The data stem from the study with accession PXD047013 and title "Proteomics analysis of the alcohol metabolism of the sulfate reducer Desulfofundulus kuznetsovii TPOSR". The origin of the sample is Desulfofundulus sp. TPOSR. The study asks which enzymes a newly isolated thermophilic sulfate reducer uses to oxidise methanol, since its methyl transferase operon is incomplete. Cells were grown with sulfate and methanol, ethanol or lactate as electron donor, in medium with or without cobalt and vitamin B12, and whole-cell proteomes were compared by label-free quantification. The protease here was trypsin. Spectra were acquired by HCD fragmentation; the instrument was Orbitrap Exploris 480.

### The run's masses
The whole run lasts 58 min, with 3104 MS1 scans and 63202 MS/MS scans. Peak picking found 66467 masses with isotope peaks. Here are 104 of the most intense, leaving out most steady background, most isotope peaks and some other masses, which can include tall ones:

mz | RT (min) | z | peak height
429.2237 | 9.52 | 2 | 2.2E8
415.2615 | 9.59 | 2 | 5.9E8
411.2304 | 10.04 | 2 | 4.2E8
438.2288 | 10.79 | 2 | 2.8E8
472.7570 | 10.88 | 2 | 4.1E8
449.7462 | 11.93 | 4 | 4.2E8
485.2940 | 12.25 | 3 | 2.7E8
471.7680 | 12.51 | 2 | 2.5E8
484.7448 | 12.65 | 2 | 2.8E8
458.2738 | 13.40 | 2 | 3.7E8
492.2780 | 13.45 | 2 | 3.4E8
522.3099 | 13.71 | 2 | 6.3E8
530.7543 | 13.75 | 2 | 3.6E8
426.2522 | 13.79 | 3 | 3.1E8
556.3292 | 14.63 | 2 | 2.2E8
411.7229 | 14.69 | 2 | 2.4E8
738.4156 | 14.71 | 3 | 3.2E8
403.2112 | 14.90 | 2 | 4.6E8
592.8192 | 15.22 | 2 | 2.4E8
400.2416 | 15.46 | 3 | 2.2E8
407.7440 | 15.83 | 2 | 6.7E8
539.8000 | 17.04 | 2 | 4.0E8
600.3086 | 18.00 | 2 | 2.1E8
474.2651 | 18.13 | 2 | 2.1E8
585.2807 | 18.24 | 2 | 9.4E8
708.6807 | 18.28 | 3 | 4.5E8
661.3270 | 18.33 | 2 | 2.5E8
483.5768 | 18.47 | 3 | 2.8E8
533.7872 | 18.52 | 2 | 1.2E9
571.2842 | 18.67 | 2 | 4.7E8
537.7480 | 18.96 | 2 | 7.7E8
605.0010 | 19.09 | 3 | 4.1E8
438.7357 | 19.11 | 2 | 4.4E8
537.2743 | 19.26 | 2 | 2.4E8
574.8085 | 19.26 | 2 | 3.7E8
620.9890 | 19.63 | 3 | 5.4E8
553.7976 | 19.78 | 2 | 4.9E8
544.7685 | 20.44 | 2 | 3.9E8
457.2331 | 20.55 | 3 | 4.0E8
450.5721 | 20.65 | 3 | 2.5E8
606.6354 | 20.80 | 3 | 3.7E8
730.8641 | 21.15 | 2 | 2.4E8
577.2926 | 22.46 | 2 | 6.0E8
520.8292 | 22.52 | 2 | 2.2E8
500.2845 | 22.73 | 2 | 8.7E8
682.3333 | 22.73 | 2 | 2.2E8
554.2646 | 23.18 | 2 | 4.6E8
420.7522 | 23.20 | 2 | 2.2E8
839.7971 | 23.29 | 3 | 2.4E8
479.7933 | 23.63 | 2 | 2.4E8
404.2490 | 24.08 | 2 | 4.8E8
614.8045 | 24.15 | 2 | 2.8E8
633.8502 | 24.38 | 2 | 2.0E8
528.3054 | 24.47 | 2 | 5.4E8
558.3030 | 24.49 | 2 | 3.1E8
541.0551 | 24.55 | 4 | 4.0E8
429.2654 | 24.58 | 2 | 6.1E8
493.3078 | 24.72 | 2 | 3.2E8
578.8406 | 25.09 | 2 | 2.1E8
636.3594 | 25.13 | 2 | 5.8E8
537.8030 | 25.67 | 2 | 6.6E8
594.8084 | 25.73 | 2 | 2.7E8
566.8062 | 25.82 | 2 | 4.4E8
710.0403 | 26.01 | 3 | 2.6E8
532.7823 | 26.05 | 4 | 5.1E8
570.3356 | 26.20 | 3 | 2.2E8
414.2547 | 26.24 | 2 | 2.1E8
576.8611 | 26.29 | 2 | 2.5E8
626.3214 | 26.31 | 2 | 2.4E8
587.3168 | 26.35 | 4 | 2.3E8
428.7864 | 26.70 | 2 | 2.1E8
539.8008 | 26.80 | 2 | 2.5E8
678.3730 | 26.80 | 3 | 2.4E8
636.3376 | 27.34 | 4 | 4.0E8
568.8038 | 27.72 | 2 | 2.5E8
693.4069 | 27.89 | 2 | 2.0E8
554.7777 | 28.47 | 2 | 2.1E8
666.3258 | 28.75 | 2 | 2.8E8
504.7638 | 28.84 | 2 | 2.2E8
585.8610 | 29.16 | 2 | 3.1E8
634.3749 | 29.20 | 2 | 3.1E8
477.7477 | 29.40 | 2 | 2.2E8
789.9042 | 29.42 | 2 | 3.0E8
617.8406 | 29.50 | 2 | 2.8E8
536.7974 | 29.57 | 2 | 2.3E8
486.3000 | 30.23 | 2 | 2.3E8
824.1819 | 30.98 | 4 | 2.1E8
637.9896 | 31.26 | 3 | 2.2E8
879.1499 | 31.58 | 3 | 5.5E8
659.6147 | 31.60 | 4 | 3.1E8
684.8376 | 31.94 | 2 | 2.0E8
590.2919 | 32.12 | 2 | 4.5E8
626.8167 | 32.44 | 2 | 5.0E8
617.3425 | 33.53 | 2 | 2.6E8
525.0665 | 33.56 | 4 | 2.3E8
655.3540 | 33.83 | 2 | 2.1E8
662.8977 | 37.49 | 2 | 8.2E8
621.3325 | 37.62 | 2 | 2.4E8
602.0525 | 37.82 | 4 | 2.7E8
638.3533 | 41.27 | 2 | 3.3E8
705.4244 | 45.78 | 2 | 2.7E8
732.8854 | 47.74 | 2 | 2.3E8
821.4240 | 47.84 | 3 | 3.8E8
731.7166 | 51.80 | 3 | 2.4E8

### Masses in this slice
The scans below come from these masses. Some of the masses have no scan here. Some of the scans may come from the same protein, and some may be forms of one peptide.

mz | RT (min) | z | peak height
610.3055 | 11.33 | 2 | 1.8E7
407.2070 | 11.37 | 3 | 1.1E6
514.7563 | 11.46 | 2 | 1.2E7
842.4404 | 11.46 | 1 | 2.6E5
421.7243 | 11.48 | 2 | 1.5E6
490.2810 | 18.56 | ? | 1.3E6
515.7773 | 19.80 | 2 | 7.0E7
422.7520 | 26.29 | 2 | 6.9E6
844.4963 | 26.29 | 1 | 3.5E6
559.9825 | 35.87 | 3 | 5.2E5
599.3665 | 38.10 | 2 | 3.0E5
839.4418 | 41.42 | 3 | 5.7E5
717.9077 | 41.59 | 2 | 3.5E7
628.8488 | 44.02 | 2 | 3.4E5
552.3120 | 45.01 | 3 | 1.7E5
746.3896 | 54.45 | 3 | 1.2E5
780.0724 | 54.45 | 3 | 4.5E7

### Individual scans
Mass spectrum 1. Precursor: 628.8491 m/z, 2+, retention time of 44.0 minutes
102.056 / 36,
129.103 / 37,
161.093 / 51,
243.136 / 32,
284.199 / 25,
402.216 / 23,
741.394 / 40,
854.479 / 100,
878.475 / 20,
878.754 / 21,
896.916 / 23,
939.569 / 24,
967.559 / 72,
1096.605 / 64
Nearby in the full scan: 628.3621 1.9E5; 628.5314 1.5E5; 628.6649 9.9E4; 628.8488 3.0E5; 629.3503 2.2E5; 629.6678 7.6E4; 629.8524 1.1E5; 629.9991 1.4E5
Ions assigned:
102.056: imm. E
161.093: y2
243.136: internal-LE
284.199: internal-IIG
741.394: b7
854.479: b8
939.569: a9
967.559: b9
1096.605: b10
Proposed sequence: DADRIIGLLEAA
Certainty: 90%

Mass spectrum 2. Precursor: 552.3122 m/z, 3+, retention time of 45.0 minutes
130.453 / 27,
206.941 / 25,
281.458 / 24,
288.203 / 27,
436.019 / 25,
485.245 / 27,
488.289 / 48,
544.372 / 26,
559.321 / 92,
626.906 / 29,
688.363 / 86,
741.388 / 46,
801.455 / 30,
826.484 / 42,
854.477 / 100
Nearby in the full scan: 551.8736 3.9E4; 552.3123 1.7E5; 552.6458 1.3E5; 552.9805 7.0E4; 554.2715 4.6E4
Against scan 1, the neutral mass is about 398.23 Da heavier. Recurring here: that scan's b7 and b8. Moved by the same mass: that scan's y2 to 559.321 (y5 here).
Ions assigned:
288.203: y2
488.289: y4
559.321: y5
688.363: y6
741.388: b7
801.455: y7
826.484: a8
854.477: b8
Proposed sequence: DADRIIGLLEAAELR
Certainty: 90%

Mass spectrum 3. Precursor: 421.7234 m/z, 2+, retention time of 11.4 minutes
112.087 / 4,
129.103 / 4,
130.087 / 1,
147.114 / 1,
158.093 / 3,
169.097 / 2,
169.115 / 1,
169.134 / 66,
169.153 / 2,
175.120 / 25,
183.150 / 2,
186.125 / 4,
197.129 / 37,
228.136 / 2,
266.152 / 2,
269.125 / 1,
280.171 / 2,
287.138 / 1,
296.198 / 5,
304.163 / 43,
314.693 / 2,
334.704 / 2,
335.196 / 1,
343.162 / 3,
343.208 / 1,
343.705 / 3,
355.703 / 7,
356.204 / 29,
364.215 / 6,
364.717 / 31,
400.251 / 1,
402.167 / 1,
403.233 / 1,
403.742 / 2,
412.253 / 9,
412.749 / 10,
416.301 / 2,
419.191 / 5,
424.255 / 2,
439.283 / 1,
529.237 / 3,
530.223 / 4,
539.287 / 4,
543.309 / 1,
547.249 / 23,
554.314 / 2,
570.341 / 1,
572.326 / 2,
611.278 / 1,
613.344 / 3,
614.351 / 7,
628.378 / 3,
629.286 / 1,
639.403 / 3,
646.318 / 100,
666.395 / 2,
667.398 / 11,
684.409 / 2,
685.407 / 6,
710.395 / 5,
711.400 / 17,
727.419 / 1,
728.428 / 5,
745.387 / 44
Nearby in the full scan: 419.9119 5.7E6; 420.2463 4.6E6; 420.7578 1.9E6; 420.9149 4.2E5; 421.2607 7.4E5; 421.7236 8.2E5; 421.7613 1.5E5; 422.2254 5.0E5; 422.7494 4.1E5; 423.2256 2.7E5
Ions assigned:
112.087: imm. R-NH3
158.093: y1-NH3
169.134: a2
175.120: y1
197.129: b2
228.136: internal-VQ
287.138: y2-NH3
296.198: b3
304.163: y2
343.162: internal-VQD
402.167: y3-NH3
419.191: y3
424.255: b4
529.237: y4-H2O
530.223: y4-NH3
539.287: b5
547.249: y4
629.286: y5-NH3
646.318: y5
745.387: y6
Proposed sequence: PVVQDER
Certainty: 99%

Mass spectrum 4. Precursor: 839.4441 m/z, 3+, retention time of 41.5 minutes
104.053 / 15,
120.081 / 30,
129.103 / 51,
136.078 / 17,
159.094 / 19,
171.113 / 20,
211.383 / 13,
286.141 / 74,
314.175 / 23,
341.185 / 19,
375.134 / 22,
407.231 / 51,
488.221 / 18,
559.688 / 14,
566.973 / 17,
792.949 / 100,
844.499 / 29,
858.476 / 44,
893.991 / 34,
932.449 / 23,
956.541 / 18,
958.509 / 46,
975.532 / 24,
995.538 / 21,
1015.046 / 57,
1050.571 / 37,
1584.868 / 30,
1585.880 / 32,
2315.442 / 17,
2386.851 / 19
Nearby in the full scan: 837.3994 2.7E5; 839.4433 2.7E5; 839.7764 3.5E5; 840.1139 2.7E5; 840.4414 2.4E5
Ions assigned:
104.053: imm. M
129.103: y1-H2O
136.078: imm. Y
171.113: b2
286.141: b3
314.175: internal-ALE
375.134: internal-GDMA
407.231: y3
488.221: b5
792.949: y14(2+)
844.499: y7
858.476: y15(2+)
893.991: y16(2+)
958.509: y17(2+)
975.532: y8
1015.046: y18(2+)
1050.571: y19(2+)
1584.868: y14
1585.880: y14 iso1
Proposed sequence: LGDMALEAMPGVEKVMPVLQPYK
Certainty: 99%

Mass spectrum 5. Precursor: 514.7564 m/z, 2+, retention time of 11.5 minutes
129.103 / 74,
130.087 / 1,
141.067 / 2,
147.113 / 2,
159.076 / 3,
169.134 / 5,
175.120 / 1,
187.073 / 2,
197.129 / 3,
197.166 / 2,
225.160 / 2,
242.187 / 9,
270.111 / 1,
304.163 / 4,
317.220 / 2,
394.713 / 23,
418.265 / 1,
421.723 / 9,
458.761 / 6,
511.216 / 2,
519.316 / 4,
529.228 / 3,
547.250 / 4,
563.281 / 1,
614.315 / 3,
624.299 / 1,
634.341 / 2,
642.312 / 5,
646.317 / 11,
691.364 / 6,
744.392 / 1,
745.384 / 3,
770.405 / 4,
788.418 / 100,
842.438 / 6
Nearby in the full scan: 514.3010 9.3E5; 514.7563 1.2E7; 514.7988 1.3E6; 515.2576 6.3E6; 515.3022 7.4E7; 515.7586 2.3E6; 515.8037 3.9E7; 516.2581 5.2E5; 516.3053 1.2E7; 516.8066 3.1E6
Compared with scan 3, the neutral mass is about 186.07 Da heavier. The two peak together, so the shorter may have broken off the longer in the ion source. Recurring here: scan 3's y1, y2, y4, y5 and y6.
Ions assigned:
159.076: a2
175.120: y1
187.073: b2
304.163: y2
421.723: y7(2+)
547.250: y4
646.317: y5
745.384: y6
842.438: y7
Proposed sequence: GEPVVQDER
Certainty: 90%

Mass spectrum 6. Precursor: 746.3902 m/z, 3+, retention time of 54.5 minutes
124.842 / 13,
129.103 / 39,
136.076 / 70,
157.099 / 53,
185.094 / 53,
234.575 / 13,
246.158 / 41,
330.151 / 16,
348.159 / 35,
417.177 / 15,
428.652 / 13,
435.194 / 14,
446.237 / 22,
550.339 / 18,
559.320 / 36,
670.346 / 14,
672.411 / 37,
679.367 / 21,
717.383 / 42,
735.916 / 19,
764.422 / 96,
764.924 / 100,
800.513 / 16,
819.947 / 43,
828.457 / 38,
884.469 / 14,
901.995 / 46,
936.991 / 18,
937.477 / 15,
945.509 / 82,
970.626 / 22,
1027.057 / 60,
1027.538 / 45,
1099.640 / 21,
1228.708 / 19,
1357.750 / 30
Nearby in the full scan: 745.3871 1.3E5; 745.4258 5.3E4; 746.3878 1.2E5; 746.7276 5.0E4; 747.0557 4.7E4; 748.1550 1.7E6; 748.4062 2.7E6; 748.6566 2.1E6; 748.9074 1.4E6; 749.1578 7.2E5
Ions assigned:
136.076: imm. Y
157.099: a2
185.094: b2
246.158: y2
330.151: b3-H2O
348.159: b3
417.177: b4-H2O
435.194: b4
446.237: y4
550.339: y10(2+)
559.320: y5
672.411: y6
679.367: y12(2+)
717.383: y19(3+)
735.916: y13(2+)
764.422: y14(2+)
764.924: y14(2+) iso1
800.513: y7
819.947: y15-NH3(2+)
828.457: y15(2+)
901.995: y16(2+)
936.991: y17-NH3(2+)
945.509: y17(2+)
970.626: y9
1027.057: y18(2+)
1099.640: y10
1228.708: y11
1357.750: y12
Proposed sequence: SPYSFQGLEEEGLKLLAEAR
Certainty: 99%

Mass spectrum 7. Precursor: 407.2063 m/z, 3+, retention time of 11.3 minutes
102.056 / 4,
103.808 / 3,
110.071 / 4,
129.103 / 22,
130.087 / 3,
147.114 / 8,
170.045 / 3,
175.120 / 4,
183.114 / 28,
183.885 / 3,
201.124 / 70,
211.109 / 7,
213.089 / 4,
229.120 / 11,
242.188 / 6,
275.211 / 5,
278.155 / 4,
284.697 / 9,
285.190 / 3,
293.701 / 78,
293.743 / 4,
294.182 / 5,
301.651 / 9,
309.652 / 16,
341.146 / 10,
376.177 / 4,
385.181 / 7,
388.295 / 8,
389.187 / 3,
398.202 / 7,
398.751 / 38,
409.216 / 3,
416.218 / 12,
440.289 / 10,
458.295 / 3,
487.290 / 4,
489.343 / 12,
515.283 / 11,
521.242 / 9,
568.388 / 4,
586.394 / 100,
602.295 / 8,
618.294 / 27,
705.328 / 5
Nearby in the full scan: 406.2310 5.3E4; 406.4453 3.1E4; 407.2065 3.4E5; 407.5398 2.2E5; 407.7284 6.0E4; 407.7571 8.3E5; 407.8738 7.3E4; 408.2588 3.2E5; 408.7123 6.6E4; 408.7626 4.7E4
Ions assigned:
129.103: y1-H2O
130.087: y1-NH3
147.114: y1
278.155: y2
309.652: y5(2+)
389.187: y3-NH3
398.202: b4-H2O
416.218: b4
487.290: a5
515.283: b5
521.242: y4
618.294: y5
705.328: y6
Proposed sequence: DKTAVSPDQMK
Certainty: 99%

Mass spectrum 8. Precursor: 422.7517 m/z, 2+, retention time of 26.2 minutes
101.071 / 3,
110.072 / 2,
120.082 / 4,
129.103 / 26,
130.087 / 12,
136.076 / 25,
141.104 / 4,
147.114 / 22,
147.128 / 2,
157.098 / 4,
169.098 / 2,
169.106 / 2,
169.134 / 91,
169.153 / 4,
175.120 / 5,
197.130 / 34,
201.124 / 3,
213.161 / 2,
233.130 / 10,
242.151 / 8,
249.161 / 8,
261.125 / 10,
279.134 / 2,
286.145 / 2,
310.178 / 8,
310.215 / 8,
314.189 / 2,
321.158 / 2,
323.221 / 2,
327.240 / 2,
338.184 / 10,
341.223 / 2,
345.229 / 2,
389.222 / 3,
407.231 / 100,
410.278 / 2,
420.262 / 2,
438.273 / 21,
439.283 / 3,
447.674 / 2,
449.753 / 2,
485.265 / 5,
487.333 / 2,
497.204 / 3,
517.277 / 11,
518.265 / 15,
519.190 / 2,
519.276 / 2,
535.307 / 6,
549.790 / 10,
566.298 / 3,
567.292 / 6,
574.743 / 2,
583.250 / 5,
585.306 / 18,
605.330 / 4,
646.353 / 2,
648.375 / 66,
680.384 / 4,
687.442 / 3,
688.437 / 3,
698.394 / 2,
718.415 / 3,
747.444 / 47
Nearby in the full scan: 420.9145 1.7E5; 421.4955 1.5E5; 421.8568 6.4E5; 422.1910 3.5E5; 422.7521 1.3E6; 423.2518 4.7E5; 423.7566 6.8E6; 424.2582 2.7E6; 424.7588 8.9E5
Ions assigned:
101.071: imm. Q
129.103: y1-H2O
130.087: y1-NH3
136.076: imm. Y
147.114: y1
169.134: a2
197.130: b2
213.161: internal-VL
233.130: internal-PY-CO
242.151: internal-LQ
261.125: internal-PY
310.178: y2
310.215: b3
341.223: internal-VLQ
389.222: y3-H2O
407.231: y3
410.278: a4
420.262: b4-H2O
438.273: b4
517.277: y4-H2O
518.265: y4-NH3
648.375: y5
680.384: b6-H2O
698.394: b6
747.444: y6
Proposed sequence: PVLQPYK
Certainty: 99%

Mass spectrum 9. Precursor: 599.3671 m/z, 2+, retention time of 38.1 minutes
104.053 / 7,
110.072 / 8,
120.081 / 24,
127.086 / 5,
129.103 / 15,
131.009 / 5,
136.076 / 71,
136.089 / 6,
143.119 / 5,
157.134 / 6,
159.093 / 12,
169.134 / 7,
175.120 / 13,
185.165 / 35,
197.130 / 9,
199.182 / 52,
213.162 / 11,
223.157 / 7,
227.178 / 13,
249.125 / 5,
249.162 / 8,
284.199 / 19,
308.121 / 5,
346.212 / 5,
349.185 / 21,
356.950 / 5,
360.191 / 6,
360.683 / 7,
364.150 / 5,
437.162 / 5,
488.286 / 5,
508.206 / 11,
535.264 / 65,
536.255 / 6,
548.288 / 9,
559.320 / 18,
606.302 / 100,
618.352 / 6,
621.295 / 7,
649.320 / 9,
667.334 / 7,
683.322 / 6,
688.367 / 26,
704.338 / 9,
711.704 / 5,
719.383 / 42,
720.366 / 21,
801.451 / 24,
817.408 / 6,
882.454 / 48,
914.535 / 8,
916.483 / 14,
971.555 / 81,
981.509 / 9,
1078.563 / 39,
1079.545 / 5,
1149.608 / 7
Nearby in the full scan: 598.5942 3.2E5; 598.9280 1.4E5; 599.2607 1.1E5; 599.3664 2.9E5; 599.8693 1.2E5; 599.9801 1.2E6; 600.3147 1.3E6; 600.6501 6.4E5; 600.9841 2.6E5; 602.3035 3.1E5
Relative to scan 2, this peptide measures about 457.20 Da lighter. Recurring here: that scan's y4, y5, y6 and y7. Moved by the same mass: scan 2's b7 to 284.199 (b3 here).
Ions assigned:
175.120: y1
199.182: a2
227.178: b2
284.199: b3
488.286: y4
559.320: y5
688.367: y6
801.451: y7
914.535: y8
971.555: y9
Proposed sequence: IIGLLEAAELR
Certainty: 99%
Probable second peptide in the scan: LVSGYEAPVYIAWSSR (3+), giving b2 213.162, y3 349.185, y4 535.264, y5 606.302, b6 649.320, y6 719.383, y7 882.454, b9 916.483, b10 1079.545, y10 1149.608

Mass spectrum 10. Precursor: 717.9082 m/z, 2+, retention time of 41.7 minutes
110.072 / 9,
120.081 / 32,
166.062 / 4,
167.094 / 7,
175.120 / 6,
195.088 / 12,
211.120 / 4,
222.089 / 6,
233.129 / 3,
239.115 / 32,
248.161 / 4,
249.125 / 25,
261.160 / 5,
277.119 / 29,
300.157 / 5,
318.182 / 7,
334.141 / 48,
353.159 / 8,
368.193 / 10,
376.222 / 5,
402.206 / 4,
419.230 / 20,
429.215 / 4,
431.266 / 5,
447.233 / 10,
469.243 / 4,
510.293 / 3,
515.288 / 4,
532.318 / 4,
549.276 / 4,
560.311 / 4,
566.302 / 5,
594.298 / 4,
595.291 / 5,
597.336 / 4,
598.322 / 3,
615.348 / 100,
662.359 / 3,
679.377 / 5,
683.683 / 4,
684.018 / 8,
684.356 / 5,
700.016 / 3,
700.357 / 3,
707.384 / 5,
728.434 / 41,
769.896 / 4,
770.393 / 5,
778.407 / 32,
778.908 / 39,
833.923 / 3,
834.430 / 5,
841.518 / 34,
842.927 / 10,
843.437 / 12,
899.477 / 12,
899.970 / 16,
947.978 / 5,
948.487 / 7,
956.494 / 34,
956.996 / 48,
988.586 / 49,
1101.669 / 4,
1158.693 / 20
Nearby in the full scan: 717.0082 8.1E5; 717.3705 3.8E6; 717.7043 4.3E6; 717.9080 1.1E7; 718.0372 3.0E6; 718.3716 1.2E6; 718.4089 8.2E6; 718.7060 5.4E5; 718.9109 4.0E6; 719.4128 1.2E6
Ions assigned:
120.081: imm. F
248.161: y2
249.125: a2
261.160: internal-LF
277.119: b2
300.157: internal-EGL
318.182: internal-GLF
334.141: b3
368.193: internal-PAAQ
376.222: y3
429.215: b4-H2O
431.266: internal-GLFL
469.243: internal-PAAQT
566.302: a5
594.298: b5
597.336: y6-H2O
598.322: y6-NH3
615.348: y6
707.384: b6
728.434: y7
841.518: y8
988.586: y9
1101.669: y10
1158.693: y11
Proposed sequence: FEGLFLLPAAQTK
Certainty: 99%

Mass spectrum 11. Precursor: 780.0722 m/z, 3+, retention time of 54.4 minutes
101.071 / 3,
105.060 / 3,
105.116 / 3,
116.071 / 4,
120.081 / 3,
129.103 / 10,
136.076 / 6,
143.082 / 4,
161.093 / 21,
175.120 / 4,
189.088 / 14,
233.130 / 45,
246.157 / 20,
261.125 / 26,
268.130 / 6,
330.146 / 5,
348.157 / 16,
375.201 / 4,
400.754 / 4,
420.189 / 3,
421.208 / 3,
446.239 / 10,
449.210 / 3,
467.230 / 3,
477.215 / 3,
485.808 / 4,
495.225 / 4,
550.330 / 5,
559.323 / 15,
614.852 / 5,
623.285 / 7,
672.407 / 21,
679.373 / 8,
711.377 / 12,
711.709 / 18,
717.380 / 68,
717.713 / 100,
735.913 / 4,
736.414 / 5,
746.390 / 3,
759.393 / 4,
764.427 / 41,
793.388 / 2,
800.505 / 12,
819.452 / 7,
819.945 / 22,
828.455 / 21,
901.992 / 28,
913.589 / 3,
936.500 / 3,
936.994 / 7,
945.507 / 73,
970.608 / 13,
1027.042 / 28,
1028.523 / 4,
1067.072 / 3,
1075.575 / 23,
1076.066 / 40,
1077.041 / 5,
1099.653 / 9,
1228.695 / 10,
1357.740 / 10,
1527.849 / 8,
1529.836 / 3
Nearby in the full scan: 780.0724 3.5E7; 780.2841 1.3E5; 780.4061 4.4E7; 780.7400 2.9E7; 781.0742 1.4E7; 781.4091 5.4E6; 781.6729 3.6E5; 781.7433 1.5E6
Compared with scan 6, the neutral mass is about 101.05 Da heavier. The two peak together, so the shorter may have broken off the longer in the ion source. The peaks in common include that scan's y12(2+), y13(2+), y14(2+), y15(2+), y16(2+), y17(2+), y18(2+) and y19(3+). Shifted by that mass: that scan's b3 to 449.210 (b4 here).
Ions assigned:
101.071: imm. Q
120.081: imm. F
136.076: imm. Y
161.093: a2
175.120: y1
189.088: b2
233.130: internal-PY-CO
246.157: y2
261.125: internal-PY
268.130: b3-H2O
330.146: internal-SPY-H2O
348.157: internal-SPY
375.201: y3
400.754: y7(2+)
420.189: internal-SFQG
421.208: a4
446.239: y4
449.210: b4
485.808: y9(2+)
495.225: internal-PYSF
550.330: y10(2+)
559.323: y5
614.852: y11(2+)
623.285: internal-PYSFQ
672.407: y6
679.373: y12(2+)
717.380: y19(3+)
717.713: y19(3+) iso1
735.913: y13(2+)
736.414: y13(2+) iso1
746.390: y20(3+)
764.427: y14(2+)
800.505: y7
819.452: y15-H2O(2+)
819.945: y15-NH3(2+)
828.455: y15(2+)
901.992: y16(2+)
913.589: y8
936.500: y17-H2O(2+)
936.994: y17-NH3(2+)
945.507: y17(2+)
970.608: y9
1027.042: y18(2+)
1075.575: y19(2+)
1099.653: y10
1228.695: y11
1357.740: y12
1527.849: y14
Proposed sequence: TSPYSFQGLEEEGLKLLAEAR
Certainty: 99%

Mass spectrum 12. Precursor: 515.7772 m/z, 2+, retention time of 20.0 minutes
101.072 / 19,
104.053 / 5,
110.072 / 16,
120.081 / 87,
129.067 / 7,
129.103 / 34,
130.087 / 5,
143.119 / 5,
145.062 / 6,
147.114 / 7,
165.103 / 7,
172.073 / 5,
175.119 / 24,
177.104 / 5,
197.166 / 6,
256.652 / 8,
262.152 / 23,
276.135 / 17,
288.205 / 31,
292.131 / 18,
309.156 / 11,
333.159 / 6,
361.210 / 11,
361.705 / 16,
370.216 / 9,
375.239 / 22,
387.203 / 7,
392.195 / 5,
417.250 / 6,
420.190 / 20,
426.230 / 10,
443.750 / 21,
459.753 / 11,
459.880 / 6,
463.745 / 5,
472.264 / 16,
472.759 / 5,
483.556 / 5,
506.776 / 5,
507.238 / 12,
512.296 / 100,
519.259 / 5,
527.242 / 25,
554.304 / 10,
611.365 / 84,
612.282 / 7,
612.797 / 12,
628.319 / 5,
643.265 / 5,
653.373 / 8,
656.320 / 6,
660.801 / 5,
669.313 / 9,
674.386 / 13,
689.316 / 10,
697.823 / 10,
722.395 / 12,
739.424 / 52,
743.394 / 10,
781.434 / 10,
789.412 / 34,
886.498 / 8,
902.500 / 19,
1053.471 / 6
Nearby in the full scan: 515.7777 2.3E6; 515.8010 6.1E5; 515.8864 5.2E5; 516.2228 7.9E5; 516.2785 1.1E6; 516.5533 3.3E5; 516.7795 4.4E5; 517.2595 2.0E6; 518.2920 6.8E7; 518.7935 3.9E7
Ions assigned:
101.072: imm. Q
110.072: imm. H
120.081: imm. F
145.062: b2
175.119: y1
256.652: y4(2+)
262.152: y2
276.135: internal-FQ
292.131: b3
333.159: internal-GFQ
361.210: y6-H2O(2+)
361.705: y6-NH3(2+)
370.216: y6(2+)
375.239: y3
392.195: a4
420.190: b4
443.750: y7(2+)
463.745: y8-NH3(2+)
472.264: y8(2+)
506.776: prec-H2O(2+)
512.296: y4
519.259: b5
611.365: y5
628.319: a6
656.320: b6
722.395: y6-NH3
739.424: y6
886.498: y7
Proposed sequence: SGFQVHLSR
Certainty: 99%
Probable second peptide in the scan: KIDGITDLR (2+), giving y2 288.205, y6 674.386, b7 743.394, y7 789.412, y8 902.500

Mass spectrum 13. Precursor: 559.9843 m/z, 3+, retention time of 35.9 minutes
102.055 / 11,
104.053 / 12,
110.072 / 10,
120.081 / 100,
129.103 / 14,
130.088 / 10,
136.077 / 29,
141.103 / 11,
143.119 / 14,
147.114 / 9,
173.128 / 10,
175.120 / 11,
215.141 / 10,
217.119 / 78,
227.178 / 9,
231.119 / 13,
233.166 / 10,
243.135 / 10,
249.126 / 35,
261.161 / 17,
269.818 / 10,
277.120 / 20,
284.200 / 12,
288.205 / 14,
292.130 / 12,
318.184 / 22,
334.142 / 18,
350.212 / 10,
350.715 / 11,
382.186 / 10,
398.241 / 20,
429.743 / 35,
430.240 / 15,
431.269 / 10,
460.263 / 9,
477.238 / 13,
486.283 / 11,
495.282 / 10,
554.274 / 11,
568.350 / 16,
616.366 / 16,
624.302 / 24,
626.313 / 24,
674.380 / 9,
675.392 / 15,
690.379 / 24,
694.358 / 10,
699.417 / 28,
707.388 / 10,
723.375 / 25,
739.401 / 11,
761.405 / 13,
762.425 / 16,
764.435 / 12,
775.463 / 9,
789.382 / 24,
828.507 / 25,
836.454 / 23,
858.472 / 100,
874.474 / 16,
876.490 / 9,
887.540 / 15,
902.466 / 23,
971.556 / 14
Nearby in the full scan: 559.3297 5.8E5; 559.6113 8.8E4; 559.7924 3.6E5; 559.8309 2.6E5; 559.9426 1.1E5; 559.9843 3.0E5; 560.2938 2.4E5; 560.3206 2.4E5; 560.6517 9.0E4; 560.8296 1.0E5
Against scan 10, the neutral mass is about 243.13 Da heavier. Recurring here: scan 10's b2, b3 and b6. Moved by the same mass: scan 10's y6 to 858.472 (y8 here), y7 to 971.556 (y9 here).
Ions assigned:
102.055: imm. E
120.081: imm. F
129.103: y1-H2O
130.088: y1-NH3
147.114: y1
249.126: a2
277.120: b2
318.184: internal-GLF
334.142: b3
429.743: y8(2+)
431.269: internal-GLFL
486.283: y9(2+)
616.366: y11(2+)
690.379: y6
707.388: b6
858.472: y8
971.556: y9
Proposed sequence: FEGLFLLPAAQTKDK
Certainty: 99%

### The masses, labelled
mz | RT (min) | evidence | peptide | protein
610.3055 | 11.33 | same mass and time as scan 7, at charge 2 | DKTAVSPDQMK | Septum site-determining protein MinD (A0A1M6FJB3)
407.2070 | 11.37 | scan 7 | DKTAVSPDQMK | Septum site-determining protein MinD (A0A1M6FJB3)
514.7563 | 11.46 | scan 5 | GEPVVQDER | Septum site-determining protein MinD (A0A1M6FJB3)
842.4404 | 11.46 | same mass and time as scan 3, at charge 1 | PVVQDER | Septum site-determining protein MinD (A0A1M6FJB3)
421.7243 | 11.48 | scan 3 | PVVQDER | Septum site-determining protein MinD (A0A1M6FJB3)
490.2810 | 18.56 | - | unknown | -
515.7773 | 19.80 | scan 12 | SGFQVHLSR | 3-deoxy-D-arabinoheptulosonate-7-phosphate synthase (A0A1M6HH23)
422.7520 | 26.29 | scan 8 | PVLQPYK | 3-deoxy-D-arabinoheptulosonate-7-phosphate synthase (A0A1M6HH23)
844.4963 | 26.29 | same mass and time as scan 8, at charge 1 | PVLQPYK | 3-deoxy-D-arabinoheptulosonate-7-phosphate synthase (A0A1M6HH23)
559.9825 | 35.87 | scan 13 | FEGLFLLPAAQTKDK | Septum site-determining protein MinD (A0A1M6FJB3)
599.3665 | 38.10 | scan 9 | IIGLLEAAELR | Septum site-determining protein MinD (A0A1M6FJB3)
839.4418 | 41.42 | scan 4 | LGDMALEAMPGVEKVMPVLQPYK | 3-deoxy-D-arabinoheptulosonate-7-phosphate synthase (A0A1M6HH23)
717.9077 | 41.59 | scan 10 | FEGLFLLPAAQTK | Septum site-determining protein MinD (A0A1M6FJB3)
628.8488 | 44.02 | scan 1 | DADRIIGLLEAA | Septum site-determining protein MinD (A0A1M6FJB3)
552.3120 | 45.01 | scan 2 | DADRIIGLLEAAELR | Septum site-determining protein MinD (A0A1M6FJB3)
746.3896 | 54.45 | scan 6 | SPYSFQGLEEEGLKLLAEAR | 3-deoxy-D-arabinoheptulosonate-7-phosphate synthase (A0A1M6HH23)
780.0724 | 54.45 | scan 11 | TSPYSFQGLEEEGLKLLAEAR | 3-deoxy-D-arabinoheptulosonate-7-phosphate synthase (A0A1M6HH23)

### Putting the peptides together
- Scans 1, 2, 3, 5, 7, 9, 10 and 13: 8 peptides of Septum site-determining protein MinD (SAMN02745219_01489, A0A1M6FJB3, Desulfofundulus thermosubterraneus). These scans cover residues 80-103, 151-165 and 215-223 of its 264 residues.
- Scans 4, 6, 8, 11 and 12: 5 peptides of 3-deoxy-D-arabinoheptulosonate-7-phosphate synthase (SAMN02745219_02016, A0A1M6HH23, Desulfofundulus thermosubterraneus). These scans cover residues 24-32, 48-70 and 134-154 of its 344 residues.